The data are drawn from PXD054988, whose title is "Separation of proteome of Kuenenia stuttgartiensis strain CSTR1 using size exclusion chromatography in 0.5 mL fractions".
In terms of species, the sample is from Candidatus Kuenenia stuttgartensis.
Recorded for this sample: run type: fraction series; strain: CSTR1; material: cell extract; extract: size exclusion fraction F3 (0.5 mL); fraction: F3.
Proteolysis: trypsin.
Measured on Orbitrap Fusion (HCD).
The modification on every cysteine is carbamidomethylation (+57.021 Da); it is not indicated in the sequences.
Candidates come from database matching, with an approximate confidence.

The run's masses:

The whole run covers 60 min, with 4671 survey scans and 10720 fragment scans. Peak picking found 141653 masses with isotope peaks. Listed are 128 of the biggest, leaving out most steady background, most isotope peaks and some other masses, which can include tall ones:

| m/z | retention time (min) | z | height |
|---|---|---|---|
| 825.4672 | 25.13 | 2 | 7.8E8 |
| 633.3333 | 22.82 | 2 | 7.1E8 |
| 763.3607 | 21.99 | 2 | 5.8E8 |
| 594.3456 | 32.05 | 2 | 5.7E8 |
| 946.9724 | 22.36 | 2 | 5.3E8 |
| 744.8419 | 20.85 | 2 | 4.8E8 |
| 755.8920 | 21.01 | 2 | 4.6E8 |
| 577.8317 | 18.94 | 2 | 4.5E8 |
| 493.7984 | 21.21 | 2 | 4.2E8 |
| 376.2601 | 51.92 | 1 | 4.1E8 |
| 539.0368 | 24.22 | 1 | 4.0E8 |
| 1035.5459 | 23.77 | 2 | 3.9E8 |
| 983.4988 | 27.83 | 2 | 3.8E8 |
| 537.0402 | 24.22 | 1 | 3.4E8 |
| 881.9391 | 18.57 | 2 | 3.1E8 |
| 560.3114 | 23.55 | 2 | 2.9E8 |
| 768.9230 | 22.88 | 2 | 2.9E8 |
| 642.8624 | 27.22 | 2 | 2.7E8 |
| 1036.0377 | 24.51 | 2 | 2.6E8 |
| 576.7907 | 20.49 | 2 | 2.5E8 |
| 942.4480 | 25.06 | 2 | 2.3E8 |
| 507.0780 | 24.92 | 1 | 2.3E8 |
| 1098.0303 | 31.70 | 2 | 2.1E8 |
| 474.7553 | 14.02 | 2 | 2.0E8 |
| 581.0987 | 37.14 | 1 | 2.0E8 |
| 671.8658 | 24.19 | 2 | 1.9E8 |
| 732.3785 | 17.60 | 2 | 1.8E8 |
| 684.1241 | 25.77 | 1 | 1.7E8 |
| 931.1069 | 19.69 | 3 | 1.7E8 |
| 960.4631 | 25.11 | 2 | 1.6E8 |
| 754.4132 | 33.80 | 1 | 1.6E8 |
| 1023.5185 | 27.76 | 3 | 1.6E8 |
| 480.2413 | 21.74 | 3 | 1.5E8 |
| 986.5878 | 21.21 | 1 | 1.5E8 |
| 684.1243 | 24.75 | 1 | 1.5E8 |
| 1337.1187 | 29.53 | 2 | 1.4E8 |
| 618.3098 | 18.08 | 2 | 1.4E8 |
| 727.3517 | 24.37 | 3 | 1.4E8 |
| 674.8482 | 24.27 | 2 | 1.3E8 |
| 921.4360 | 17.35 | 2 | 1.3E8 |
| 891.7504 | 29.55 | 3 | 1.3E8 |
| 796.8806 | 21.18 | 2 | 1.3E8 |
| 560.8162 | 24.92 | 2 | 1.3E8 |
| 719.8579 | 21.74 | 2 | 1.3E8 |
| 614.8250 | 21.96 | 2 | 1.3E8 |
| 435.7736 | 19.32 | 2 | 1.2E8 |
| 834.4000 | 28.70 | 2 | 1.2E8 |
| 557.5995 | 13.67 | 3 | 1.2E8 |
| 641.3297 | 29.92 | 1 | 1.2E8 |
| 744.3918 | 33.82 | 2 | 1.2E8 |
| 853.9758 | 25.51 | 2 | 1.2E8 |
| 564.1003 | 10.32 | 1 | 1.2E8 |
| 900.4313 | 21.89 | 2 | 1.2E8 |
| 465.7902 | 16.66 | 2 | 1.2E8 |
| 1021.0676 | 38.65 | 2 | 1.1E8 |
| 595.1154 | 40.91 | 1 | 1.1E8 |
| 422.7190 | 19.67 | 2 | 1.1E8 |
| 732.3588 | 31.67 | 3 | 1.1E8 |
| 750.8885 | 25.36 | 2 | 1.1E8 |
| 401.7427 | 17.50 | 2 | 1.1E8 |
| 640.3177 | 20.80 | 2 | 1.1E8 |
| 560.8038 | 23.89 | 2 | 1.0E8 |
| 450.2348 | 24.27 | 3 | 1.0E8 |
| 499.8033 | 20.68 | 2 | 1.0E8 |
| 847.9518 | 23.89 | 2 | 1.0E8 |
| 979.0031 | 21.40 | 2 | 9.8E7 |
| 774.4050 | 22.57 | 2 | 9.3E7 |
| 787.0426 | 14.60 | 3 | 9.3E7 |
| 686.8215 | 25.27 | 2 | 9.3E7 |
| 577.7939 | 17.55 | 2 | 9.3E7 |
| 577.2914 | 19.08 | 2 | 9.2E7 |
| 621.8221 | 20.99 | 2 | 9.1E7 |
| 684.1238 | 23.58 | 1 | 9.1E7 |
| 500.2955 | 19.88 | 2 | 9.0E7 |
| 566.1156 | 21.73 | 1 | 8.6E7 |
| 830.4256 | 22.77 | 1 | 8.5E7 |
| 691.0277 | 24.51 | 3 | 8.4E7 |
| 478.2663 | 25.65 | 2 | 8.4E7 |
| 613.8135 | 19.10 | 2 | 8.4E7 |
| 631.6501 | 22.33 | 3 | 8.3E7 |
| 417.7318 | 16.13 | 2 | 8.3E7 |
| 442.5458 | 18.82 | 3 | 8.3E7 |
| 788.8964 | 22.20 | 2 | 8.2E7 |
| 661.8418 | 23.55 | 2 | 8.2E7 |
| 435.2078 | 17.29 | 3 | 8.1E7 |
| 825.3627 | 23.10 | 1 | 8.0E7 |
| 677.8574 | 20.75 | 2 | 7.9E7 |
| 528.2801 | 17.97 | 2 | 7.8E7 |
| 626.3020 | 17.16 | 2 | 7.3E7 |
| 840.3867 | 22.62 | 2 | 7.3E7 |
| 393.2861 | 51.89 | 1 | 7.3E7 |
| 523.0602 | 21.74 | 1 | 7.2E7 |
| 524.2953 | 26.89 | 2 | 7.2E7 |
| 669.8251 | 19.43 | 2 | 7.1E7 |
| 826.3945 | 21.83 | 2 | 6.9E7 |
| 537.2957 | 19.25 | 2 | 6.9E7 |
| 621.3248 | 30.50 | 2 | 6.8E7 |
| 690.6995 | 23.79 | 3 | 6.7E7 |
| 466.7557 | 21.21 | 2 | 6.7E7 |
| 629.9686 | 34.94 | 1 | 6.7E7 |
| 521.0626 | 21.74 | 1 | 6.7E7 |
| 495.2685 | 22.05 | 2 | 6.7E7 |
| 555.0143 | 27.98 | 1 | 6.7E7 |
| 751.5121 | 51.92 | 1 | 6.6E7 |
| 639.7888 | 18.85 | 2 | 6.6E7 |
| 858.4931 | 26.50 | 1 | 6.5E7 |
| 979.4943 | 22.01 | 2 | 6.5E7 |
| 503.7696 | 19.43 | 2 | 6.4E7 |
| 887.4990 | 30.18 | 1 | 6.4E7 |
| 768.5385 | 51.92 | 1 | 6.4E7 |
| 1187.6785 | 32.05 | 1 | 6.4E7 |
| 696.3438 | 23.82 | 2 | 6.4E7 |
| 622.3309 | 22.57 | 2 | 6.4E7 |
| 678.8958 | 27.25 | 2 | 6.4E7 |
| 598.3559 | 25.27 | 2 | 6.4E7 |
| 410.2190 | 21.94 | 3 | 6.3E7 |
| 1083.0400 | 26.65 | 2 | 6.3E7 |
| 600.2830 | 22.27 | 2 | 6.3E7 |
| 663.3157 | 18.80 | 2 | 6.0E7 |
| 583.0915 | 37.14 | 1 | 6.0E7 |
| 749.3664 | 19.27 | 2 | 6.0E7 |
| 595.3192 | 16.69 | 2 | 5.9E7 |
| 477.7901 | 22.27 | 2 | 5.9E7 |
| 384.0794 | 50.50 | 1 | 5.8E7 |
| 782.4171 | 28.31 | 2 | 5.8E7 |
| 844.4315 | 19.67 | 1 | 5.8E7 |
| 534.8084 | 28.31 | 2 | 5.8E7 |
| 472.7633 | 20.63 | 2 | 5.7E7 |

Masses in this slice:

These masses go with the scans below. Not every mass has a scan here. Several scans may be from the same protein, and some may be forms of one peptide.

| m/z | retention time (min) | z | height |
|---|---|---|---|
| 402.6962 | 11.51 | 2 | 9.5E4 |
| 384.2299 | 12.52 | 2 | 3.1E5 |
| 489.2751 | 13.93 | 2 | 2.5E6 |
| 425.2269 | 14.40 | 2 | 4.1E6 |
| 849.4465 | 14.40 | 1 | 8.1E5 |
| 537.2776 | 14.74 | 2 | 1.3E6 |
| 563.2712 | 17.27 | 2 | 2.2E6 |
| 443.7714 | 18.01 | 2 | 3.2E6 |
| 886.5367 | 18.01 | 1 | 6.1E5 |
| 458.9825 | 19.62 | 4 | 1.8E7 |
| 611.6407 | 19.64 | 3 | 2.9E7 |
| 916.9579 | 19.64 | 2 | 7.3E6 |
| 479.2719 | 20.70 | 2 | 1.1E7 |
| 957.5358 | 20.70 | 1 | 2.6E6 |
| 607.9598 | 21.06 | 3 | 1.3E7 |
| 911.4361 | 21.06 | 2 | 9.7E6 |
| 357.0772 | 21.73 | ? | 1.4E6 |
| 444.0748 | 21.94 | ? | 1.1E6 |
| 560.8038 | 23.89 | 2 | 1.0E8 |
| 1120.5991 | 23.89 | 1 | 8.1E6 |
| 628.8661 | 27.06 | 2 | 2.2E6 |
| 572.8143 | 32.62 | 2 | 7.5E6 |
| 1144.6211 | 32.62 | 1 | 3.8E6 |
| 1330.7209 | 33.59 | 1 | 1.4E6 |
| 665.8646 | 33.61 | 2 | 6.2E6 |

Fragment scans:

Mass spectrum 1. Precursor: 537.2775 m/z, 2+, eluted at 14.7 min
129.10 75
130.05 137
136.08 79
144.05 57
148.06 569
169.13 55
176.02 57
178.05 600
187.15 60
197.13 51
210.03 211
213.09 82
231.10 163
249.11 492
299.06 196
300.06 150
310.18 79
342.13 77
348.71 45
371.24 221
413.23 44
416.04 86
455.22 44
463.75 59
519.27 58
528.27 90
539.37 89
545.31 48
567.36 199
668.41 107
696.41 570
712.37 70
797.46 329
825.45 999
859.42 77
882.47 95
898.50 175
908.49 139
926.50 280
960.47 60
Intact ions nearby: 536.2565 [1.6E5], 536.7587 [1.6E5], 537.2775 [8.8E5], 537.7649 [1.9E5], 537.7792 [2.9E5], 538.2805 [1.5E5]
Explained peaks: y1+ +E 148.06; y2+ +T 249.11; y7+ 859.42; y8+ +T 960.47; b3+ +LTR 371.24; b5+ +PV 567.36; b6+ +E 696.41; b6++ 348.71; b7+ +E 825.45; b7++ 413.23; b8+ +T 926.50; b8++ 463.75; y1-H2O+ 130.05; y2-H2O+ 231.10; b2-H2O+ 197.13; b8-H2O+ 908.49; a2+ 187.15; a5+ 539.37; a6+ 668.41; a7+ 797.46; a8+ 898.50; precursor-H2O++ 528.27; internal PVEE 455.22
Match: LTRPVEETE
Reliability: confident, 99%
From: DUF11 domain-containing protein (KSMBR1_1738, A0A2C9CHK8, Kuenenia stuttgartiensis)

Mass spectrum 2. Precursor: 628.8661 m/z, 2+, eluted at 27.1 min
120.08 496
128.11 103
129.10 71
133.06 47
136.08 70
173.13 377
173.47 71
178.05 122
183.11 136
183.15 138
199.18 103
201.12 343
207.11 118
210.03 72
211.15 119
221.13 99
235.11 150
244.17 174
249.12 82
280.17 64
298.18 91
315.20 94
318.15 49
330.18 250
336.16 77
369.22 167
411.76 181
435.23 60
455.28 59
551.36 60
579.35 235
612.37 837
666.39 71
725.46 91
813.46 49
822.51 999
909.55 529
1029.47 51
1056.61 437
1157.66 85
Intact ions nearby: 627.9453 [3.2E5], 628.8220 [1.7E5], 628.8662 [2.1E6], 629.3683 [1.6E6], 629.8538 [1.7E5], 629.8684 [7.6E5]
Explained peaks: y2+ +PK 244.17; y3+ +A 315.20; y6+ +PSL 612.37; y7+ +L 725.46; y8+ +P 822.51; y8++ 411.76; y9+ +S 909.55; y9++ 455.28; y10+ +F 1056.61; y11+ +T 1157.66; b2+ +VT 201.12; b4+ +FS 435.23; y1-H2O+ 129.10; y3-NH3+ 298.18; b2-H2O+ 183.11; b3-H2O+ 330.18; a2+ 173.13; internal PL-CO 183.15; internal FS-CO 207.11; internal PL 211.15; internal TF-CO 221.13; internal FS 235.11; internal TF 249.12; internal TFS-H2O 318.15; internal TFS 336.16; internal PSLA 369.22; internal PLPSLA 579.35; Imm-F 120.08
Match: VTFSPLPSLAPK
Reliability: confident, 99%
From: DUF11 domain-containing protein (KSMBR1_1738, A0A2C9CHK8, Kuenenia stuttgartiensis)

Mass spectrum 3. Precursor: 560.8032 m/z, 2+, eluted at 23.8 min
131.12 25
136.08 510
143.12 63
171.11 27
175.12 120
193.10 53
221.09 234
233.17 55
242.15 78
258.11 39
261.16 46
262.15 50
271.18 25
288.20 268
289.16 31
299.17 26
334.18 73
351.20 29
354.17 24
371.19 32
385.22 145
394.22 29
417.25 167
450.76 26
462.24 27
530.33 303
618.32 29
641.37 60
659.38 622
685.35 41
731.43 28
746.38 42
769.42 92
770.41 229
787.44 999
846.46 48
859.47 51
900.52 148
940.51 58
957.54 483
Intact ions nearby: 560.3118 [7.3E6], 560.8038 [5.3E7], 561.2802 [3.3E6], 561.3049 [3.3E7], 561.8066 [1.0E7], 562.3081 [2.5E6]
Explained peaks: y1+ +R 175.12; y2+ +I 288.20; y3+ +E 417.25; y4+ +I 530.33; y5+ +E 659.38; y6+ +Q 787.44; y6++ 394.22; y7+ +I 900.52; y7++ 450.76; y8+ +G 957.54; b2+ +YG 221.09; b3+ +I 334.18; b4+ +Q 462.24; y2-NH3+ 271.18; y5-H2O+ 641.37; y6-H2O+ 769.42; y6-NH3+ 770.41; y6-H2O++ 385.22; y8-NH3+ 940.51; a2+ 193.10; internal GI-CO 143.12; internal GI 171.11; internal IQ 242.15; internal QE 258.11; internal GIQ 299.17; internal IQE 371.19; Imm-Y 136.08
Match: YGIQEIEIR
Reliability: confident, 99%
From: Small ribosomal subunit protein uS11 (rpsK, Q1Q170, Kuenenia stuttgartiensis)

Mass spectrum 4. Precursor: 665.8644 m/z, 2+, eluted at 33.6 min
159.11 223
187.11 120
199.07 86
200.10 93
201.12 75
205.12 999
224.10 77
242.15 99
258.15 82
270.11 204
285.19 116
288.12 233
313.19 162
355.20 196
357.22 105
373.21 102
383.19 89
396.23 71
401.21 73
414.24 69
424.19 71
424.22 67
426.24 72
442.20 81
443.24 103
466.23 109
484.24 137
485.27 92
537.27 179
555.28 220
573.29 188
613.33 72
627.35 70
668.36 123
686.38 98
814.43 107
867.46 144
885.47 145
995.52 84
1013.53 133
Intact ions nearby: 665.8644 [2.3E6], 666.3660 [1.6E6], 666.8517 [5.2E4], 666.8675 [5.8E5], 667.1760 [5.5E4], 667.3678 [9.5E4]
Explained peaks: y2+ +SV 205.12; b3+ +ESA 288.12; b4+ +I 401.21; b6+ +TA 573.29; b7+ +L 686.38; b8+ +Q 814.43; b9+ +A 885.47; b11+ +AG 1013.53; y2-H2O+ 187.11; y4-H2O+ 357.22; y7-H2O+ 627.35; b2-H2O+ 199.07; b3-H2O+ 270.11; b4-H2O+ 383.19; b5-H2O+ 484.24; b6-H2O+ 555.28; b7-H2O+ 668.36; b9-H2O+ 867.46; b11-H2O+ 995.52; a4+ 373.21; internal QA 200.10; internal LS 201.12; internal LQ 242.15; internal GLS 258.15; internal ALQ 313.19; internal TALQ 414.24
Match: ESAITALQAAGLSV
Reliability: confident, 99%
From: Small ribosomal subunit protein uS11 (rpsK, Q1Q170, Kuenenia stuttgartiensis)

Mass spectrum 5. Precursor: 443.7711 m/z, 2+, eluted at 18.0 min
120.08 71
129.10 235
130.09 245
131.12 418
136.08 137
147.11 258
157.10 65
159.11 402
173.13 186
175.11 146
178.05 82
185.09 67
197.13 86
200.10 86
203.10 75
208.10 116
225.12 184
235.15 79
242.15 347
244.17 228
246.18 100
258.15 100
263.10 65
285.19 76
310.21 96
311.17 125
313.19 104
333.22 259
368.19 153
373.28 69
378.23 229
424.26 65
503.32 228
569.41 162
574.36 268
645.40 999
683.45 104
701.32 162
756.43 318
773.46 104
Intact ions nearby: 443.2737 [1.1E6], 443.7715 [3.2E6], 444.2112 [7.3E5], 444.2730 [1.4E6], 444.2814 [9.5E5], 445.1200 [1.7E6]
Explained peaks: y1+ +K 147.11; y2+ +V 246.18; y3+ +S 333.22; y5+ +GL 503.32; y6+ +A 574.36; y7+ +A 645.40; y8+ +Q 773.46; b2+ +LQ 242.15; b3+ +A 313.19; y1-H2O+ 129.10; y1-NH3+ 130.09; y8-NH3+ 756.43; y8-H2O++ 378.23; b2-NH3+ 225.12; a3+ 285.19; internal QA 200.10; internal GLS 258.15
Match: LQAAGLSVK
Reliability: confident, 99%
From: Small ribosomal subunit protein uS11 (rpsK, Q1Q170, Kuenenia stuttgartiensis)

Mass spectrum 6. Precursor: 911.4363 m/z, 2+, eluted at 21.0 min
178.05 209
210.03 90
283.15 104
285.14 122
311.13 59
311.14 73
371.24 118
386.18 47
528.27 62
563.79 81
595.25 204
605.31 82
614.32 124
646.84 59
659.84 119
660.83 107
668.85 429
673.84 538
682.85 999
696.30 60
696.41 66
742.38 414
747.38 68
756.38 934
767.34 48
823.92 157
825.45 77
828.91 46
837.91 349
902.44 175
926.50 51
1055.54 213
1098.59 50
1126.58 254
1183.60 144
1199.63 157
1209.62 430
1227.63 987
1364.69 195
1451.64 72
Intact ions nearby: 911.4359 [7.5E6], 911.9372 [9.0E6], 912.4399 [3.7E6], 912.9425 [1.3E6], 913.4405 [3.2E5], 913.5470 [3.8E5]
Compared with scan 1, the neutral mass is about 748.32 Da heavier. Recurring here: scan 1's b3+, b6+, b7+ and b8+. Moved by the same mass, divided by the ion's charge: scan 1's b8++ to 837.91 (b14++ here).
Explained peaks: y2+ +YE 311.13; y4+ +HF 595.25; y5+ +T 696.30; y6+ +A 767.34; y12+ 1451.64; b3+ +LTR 371.24; b6+ +PVE 696.41; b7+ +E 825.45; b8+ +T 926.50; b9+ +E 1055.54; b9++ 528.27; b10+ +A 1126.58; b10++ 563.79; b11+ +T 1227.63; b11++ 614.32; b12+ +H 1364.69; b12++ 682.85; b13++ +F 756.38; b14++ +Y 837.91; b11-H2O+ 1209.62; b11-H2O++ 605.31; b12-H2O++ 673.84; b13-H2O++ 747.38; b14-H2O++ 828.91; a10+ 1098.59; a11+ 1199.63; precursor-H2O++ 902.44; internal FY-CO 283.15; internal HF 285.14; internal FY 311.14; internal THF 386.18
Match: LTRPVEETEATHFYE
Reliability: confident, 99%
From: DUF11 domain-containing protein (KSMBR1_1738, A0A2C9CHK8, Kuenenia stuttgartiensis)

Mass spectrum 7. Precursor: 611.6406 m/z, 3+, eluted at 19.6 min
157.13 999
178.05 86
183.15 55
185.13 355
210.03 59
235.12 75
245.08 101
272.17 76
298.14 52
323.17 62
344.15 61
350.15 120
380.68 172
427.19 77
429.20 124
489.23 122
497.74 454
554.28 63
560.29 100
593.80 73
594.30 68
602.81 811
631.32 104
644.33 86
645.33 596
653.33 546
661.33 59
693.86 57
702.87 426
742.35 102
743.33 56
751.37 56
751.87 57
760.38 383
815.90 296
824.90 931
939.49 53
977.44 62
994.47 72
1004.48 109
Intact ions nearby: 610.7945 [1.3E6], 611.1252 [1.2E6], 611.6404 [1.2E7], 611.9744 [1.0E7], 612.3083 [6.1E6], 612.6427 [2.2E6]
Explained peaks: y2+ +PR 272.17; y5+ +GCR 645.33; y5++ 323.17; y6++ +N(deam) 380.68; y8+ +PH 994.47; y8++ 497.74; y9++ +L 554.28; y10++ +P 602.81; y11++ +T 653.33; y12++ +V 702.87; y13++ +D 760.38; y14++ +E 824.90; b2+ +AI 185.13; b4+ +ED 429.20; y6-NH3+ 743.33; y8-NH3+ 977.44; y8-NH3++ 489.23; y10-NH3++ 594.30; y11-H2O++ 644.33; y12-H2O++ 693.86; y13-H2O++ 751.37; y13-NH3++ 751.87; y14-H2O++ 815.90; a2+ 157.13; internal PH 235.12; internal ED 245.08; internal EDV 344.15; internal PHN(deam) 350.15; internal PLPHN(deam) 560.29
Match: AIEDVTPLPHN(deam)GCRPR
Reliability: confident, 99%
From: Small ribosomal subunit protein uS11 (rpsK, Q1Q170, Kuenenia stuttgartiensis)

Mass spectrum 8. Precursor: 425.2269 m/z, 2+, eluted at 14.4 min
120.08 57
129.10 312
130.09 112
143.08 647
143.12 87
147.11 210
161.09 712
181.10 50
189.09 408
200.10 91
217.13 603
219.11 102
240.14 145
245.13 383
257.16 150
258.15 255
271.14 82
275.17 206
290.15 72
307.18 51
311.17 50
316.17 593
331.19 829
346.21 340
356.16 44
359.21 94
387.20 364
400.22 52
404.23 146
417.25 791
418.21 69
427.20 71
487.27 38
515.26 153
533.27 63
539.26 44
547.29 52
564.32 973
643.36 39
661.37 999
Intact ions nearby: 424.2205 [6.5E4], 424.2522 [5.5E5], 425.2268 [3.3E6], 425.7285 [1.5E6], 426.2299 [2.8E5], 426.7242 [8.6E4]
Explained peaks: y1+ +K 147.11; y2+ +Q 275.17; y3+ +A 346.21; y4+ +A 417.25; y5+ +F 564.32; y6+ +P 661.37; y6++ 331.19; b2+ +ST 189.09; y1-H2O+ 129.10; y1-NH3+ 130.09; y2-H2O+ 257.16; y4-NH3+ 400.22; y5-NH3+ 547.29; a2+ 161.09; a3+ 258.15; internal AA 143.08; internal AQ 200.10; internal PF-CO 217.13; internal FA 219.11; internal PF 245.13; internal AAQ 271.14; internal FAA 290.15; internal PFA 316.17; internal PFAA 387.20; internal FAAQ 418.21; internal PFAAQ 515.26; Imm-F 120.08
Match: STPFAAQK
Reliability: confident, 98%
From: Small ribosomal subunit protein uS11 (rpsK, Q1Q170, Kuenenia stuttgartiensis)

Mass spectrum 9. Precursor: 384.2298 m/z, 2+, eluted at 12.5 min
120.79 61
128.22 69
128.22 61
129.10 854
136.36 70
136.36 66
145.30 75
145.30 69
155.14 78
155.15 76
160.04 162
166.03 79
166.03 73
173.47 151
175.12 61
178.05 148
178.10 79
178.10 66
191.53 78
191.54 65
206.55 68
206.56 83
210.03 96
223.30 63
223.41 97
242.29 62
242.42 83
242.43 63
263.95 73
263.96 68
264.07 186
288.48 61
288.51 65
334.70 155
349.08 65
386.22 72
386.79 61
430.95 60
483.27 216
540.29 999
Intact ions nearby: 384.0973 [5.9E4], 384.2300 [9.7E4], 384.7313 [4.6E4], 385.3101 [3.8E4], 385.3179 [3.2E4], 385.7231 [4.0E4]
Explained peaks: y1+ +R 175.12; y4+ +GPG 386.22; y5+ +P 483.27; y6+ +G 540.29; y7++ +K 334.70
Match: VKGPGPGR
Reliability: fairly confident, 95%
From: Small ribosomal subunit protein uS11 (rpsK, Q1Q170, Kuenenia stuttgartiensis)

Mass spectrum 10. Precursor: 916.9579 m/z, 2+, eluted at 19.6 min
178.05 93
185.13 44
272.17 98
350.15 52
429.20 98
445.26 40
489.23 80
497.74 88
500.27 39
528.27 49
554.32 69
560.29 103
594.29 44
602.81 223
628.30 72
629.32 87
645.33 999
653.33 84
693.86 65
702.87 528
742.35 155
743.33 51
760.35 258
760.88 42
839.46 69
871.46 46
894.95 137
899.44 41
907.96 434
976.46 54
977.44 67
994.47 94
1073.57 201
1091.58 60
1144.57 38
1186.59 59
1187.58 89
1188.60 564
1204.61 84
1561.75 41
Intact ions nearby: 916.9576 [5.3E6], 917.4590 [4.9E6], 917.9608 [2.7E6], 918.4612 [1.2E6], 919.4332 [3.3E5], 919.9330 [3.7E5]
Same neutral mass as scan 7, in a different charge state and at about the same time. Shared peaks include scan 7's b4+, y2+, y5+, y8+, y8++, y10++, y11++ and y12++.
Explained peaks: y2+ +PR 272.17; y5+ +GCR 645.33; y6+ +N(deam) 760.35; y8+ +PH 994.47; y8++ 497.74; y10+ +PL 1204.61; y10++ 602.81; y11++ +T 653.33; y12++ +V 702.87; b2+ +AI 185.13; b4+ +ED 429.20; b5+ +V 528.27; b6+ +T 629.32; b8+ +PL 839.46; b10+ +PH 1073.57; b11+ +N(deam) 1188.60; b14+ +GCR 1561.75; y5-NH3+ 628.30; y6-NH3+ 743.33; y8-NH3+ 977.44; y8-NH3++ 489.23; y10-NH3+ 1187.58; y10-NH3++ 594.29; y12-H2O++ 693.86; a5+ 500.27; precursor-H2O++ 907.96; internal PHN(deam) 350.15; internal PLPH 445.26; internal PLPHN(deam) 560.29
Match: AIEDVTPLPHN(deam)GCRPR
Reliability: confident, 99%
From: Small ribosomal subunit protein uS11 (rpsK, Q1Q170, Kuenenia stuttgartiensis)

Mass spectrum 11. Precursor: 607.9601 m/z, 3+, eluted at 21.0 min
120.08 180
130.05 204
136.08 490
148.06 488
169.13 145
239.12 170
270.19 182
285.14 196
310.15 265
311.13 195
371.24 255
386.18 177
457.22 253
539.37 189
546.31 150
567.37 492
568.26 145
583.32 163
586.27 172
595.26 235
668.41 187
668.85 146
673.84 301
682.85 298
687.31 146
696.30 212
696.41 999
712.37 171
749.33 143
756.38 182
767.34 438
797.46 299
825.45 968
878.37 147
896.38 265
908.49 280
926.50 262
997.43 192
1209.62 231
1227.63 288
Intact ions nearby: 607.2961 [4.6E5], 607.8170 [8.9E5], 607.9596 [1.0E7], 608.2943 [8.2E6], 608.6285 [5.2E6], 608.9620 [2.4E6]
Same neutral mass as scan 6, in a different charge state and at about the same time. Recurring here: scan 6's b8+, b11+, b12++, b13++, y2+, y4+, y5+ and y6+.
Explained peaks: y1+ +E 148.06; y2+ +Y 311.13; y4+ +HF 595.26; y5+ +T 696.30; y6+ +A 767.34; y7+ +E 896.38; y8+ +T 997.43; b3+ +LTR 371.24; b5+ +PV 567.37; b6+ +E 696.41; b7+ +E 825.45; b8+ +T 926.50; b11+ +EAT 1227.63; b12++ +H 682.85; b13++ +F 756.38; y1-H2O+ 130.05; y6-H2O+ 749.33; y7-H2O+ 878.37; b8-H2O+ 908.49; b11-H2O+ 1209.62; b12-H2O++ 673.84; a5+ 539.37; a6+ 668.41; a7+ 797.46; internal TH 239.12; internal HF 285.14; internal ATH 310.15; internal THF 386.18; internal ATHF 457.22; Imm-F 120.08; Imm-Y 136.08
Match: LTRPVEETEATHFYE
Reliability: confident, 99%
From: DUF11 domain-containing protein (KSMBR1_1738, A0A2C9CHK8, Kuenenia stuttgartiensis)

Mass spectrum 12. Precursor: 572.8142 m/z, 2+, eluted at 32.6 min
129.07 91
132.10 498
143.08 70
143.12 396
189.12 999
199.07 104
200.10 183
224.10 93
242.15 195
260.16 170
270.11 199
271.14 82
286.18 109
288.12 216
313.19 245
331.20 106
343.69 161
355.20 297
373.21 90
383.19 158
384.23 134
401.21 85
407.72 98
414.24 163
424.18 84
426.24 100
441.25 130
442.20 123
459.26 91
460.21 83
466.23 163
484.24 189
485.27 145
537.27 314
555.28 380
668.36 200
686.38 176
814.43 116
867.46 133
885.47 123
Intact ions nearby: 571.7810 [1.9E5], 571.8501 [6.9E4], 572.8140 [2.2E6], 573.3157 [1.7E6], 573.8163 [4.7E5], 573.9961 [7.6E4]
Relative to scan 4, the neutral mass is about 186.10 Da lighter. Shared peaks include that scan's b3+, b4+, b7+, b8+ and b9+.
Explained peaks: y1+ +L 132.10; y2+ +G 189.12; y3+ +A 260.16; y4+ +A 331.20; y5+ +Q 459.26; b3+ +ESA 288.12; b4+ +I 401.21; b7+ +TAL 686.38; b8+ +Q 814.43; b9+ +A 885.47; y3-H2O+ 242.15; y4-H2O+ 313.19; b2-H2O+ 199.07; b3-H2O+ 270.11; b4-H2O+ 383.19; b5-H2O+ 484.24; b6-H2O+ 555.28; b7-H2O+ 668.36; b9-H2O+ 867.46; a4+ 373.21; internal AG 129.07; internal AA 143.08; internal QA 200.10; internal QAA 271.14; internal AIT 286.18; internal ALQA 384.23; internal TALQ 414.24
Match: ESAITALQAAGL
Reliability: confident, 99%
From: Small ribosomal subunit protein uS11 (rpsK, Q1Q170, Kuenenia stuttgartiensis)

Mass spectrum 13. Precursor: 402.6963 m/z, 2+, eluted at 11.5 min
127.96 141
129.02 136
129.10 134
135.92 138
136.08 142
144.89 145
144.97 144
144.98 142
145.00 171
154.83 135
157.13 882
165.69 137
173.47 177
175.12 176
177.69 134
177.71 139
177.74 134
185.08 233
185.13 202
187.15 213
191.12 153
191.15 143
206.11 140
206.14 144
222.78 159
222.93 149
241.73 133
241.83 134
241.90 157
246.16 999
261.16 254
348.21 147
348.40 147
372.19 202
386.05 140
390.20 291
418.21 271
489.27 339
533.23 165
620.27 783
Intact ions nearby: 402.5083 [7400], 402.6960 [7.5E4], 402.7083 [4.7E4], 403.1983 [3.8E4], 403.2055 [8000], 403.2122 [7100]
Explained peaks: y1+ +R 175.12; y2+ +A 246.16; y4+ +GD 418.21; y5+ +D 533.23; y6+ +S 620.27; b2+ +AL 185.13; a2+ 157.13
Match: ALSDGDAR
Reliability: fairly confident, 85%
From: DUF11 domain-containing protein (KSMBR1_1738, A0A2C9CHK8, Kuenenia stuttgartiensis)

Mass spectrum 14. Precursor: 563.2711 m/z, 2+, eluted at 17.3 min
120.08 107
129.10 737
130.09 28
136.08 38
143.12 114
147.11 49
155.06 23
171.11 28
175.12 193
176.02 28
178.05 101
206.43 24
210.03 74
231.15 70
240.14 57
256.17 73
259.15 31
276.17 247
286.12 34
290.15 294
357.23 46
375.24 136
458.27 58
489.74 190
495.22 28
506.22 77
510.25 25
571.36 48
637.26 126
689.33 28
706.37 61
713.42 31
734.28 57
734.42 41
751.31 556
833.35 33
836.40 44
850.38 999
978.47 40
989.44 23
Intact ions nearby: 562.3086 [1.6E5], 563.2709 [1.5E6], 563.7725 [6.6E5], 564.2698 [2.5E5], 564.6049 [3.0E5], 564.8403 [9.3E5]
Explained peaks: y1+ +R 175.12; y2+ +D 290.15; y4+ +TD 506.22; y5+ +M 637.26; y6+ +N 751.31; y7+ +V 850.38; y8+ +K 978.47; y8++ 489.74; b2+ +FK 276.17; b3+ +V 375.24; b7+ 836.40; y6-NH3+ 734.28; y7-NH3+ 833.35; b2-NH3+ 259.15; b3-H2O+ 357.23; Imm-F 120.08
Match: FKVNMTDDR
Reliability: confident, 99%
From: DUF11 domain-containing protein (KSMBR1_1738, A0A2C9CHK8, Kuenenia stuttgartiensis)

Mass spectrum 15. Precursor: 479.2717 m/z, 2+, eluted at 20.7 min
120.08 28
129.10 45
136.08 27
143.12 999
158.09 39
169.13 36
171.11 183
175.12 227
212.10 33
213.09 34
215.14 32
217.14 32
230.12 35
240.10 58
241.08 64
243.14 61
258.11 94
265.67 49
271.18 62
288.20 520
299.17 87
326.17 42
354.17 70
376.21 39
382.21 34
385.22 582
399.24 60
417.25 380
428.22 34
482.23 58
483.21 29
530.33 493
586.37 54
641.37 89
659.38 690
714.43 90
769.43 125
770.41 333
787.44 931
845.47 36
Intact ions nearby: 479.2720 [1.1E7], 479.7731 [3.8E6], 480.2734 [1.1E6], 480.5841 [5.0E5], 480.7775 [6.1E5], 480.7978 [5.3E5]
Against scan 3, the neutral mass is about 163.06 Da lighter. The peaks in common include scan 3's y1+, y2+, y3+, y4+, y5+ and y6+. Moved by the same mass: scan 3's b3+ to 171.11 (b2+ here), b4+ to 299.17 (b3+ here).
Explained peaks: y1+ +R 175.12; y2+ +I 288.20; y3+ +E 417.25; y4+ +I 530.33; y4++ 265.67; y5+ +E 659.38; y6+ +Q 787.44; b2+ +GI 171.11; b3+ +Q 299.17; b4+ +E 428.22; y1-NH3+ 158.09; y3-H2O+ 399.24; y5-H2O+ 641.37; y6-H2O+ 769.43; y6-NH3+ 770.41; y6-H2O++ 385.22; a2+ 143.12; a3+ 271.18; internal EI-CO 215.14; internal QE-CO 230.12; internal QE-H2O 240.10; internal EI 243.14; internal QE 258.11
Match: GIQEIEIR
Reliability: confident, 99%
From: Small ribosomal subunit protein uS11 (rpsK, Q1Q170, Kuenenia stuttgartiensis)

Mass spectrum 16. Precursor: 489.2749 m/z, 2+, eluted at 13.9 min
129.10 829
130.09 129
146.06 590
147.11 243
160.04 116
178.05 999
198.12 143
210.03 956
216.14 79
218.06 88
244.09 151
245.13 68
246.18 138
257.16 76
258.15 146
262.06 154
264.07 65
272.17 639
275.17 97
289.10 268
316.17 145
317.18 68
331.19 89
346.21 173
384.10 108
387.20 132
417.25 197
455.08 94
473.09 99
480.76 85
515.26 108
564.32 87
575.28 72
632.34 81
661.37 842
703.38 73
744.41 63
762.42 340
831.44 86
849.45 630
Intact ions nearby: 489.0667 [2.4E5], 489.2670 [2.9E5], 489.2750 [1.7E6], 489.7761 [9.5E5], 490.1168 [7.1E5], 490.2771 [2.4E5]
Relative to scan 8, this peptide measures about 128.10 Da heavier. Shared peaks include scan 8's y1+, y2+, y3+, y4+, y5+, y6+ and y6++. Moved by the same mass: that scan's b2+ to 317.18 (b3+ here).
Explained peaks: y1+ +K 147.11; y2+ +Q 275.17; y3+ +A 346.21; y4+ +A 417.25; y5+ +F 564.32; y6+ +P 661.37; y6++ 331.19; y7+ +T 762.42; y8+ +S 849.45; b2+ +KS 216.14; b3+ +T 317.18; b6+ +PFA 632.34; b7+ +A 703.38; b8+ +Q 831.44; y1-H2O+ 129.10; y1-NH3+ 130.09; y2-H2O+ 257.16; y2-NH3+ 258.15; y7-H2O+ 744.41; b2-H2O+ 198.12; precursor-NH3++ 480.76; internal PFA 316.17; internal PFAA 387.20; internal PFAAQ 515.26
Match: KSTPFAAQK
Reliability: confident, 99%
From: Small ribosomal subunit protein uS11 (rpsK, Q1Q170, Kuenenia stuttgartiensis)

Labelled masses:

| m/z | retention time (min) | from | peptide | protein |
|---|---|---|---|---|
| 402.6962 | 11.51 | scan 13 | ALSDGDAR | DUF11 domain-containing protein (A0A2C9CHK8) |
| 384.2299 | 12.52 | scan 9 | VKGPGPGR | rpsK |
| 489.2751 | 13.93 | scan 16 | KSTPFAAQK | rpsK |
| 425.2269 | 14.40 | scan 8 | STPFAAQK | rpsK |
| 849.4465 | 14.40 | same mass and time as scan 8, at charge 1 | STPFAAQK | rpsK |
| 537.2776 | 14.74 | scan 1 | LTRPVEETE | DUF11 domain-containing protein (A0A2C9CHK8) |
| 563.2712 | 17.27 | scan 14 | FKVNMTDDR | DUF11 domain-containing protein (A0A2C9CHK8) |
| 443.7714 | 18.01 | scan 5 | LQAAGLSVK | rpsK |
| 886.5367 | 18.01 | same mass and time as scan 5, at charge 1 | LQAAGLSVK | rpsK |
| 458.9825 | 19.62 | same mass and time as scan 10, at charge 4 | AIEDVTPLPHN(deam)GCRPR | rpsK |
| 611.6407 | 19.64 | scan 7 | AIEDVTPLPHN(deam)GCRPR | rpsK |
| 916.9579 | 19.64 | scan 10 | AIEDVTPLPHN(deam)GCRPR | rpsK |
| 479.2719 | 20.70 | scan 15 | GIQEIEIR | rpsK |
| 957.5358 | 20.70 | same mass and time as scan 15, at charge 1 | GIQEIEIR | rpsK |
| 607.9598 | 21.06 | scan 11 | LTRPVEETEATHFYE | DUF11 domain-containing protein (A0A2C9CHK8) |
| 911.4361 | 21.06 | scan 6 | LTRPVEETEATHFYE | DUF11 domain-containing protein (A0A2C9CHK8) |
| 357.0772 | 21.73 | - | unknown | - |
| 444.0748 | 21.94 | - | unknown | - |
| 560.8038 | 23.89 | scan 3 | YGIQEIEIR | rpsK |
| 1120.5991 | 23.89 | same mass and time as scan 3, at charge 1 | YGIQEIEIR | rpsK |
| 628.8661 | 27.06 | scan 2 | VTFSPLPSLAPK | DUF11 domain-containing protein (A0A2C9CHK8) |
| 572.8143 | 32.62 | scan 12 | ESAITALQAAGL | rpsK |
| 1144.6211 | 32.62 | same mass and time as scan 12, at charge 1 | ESAITALQAAGL | rpsK |
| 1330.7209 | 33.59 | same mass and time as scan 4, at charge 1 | ESAITALQAAGLSV | rpsK |
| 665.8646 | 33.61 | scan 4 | ESAITALQAAGLSV | rpsK |

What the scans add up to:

- Scans 1, 2, 6, 11, 13 and 14: 5 peptides of DUF11 domain-containing protein (KSMBR1_1738, A0A2C9CHK8, Kuenenia stuttgartiensis). These scans cover residues 496-507 and 518-549 of its 549 residues.
- Scans 3, 4, 5, 7, 8, 9, 10, 12, 15 and 16: 9 peptides of Small ribosomal subunit protein uS11 (rpsK, Q1Q170, Kuenenia stuttgartiensis). These scans cover residues 53-61 and 73-120 of its 125 residues.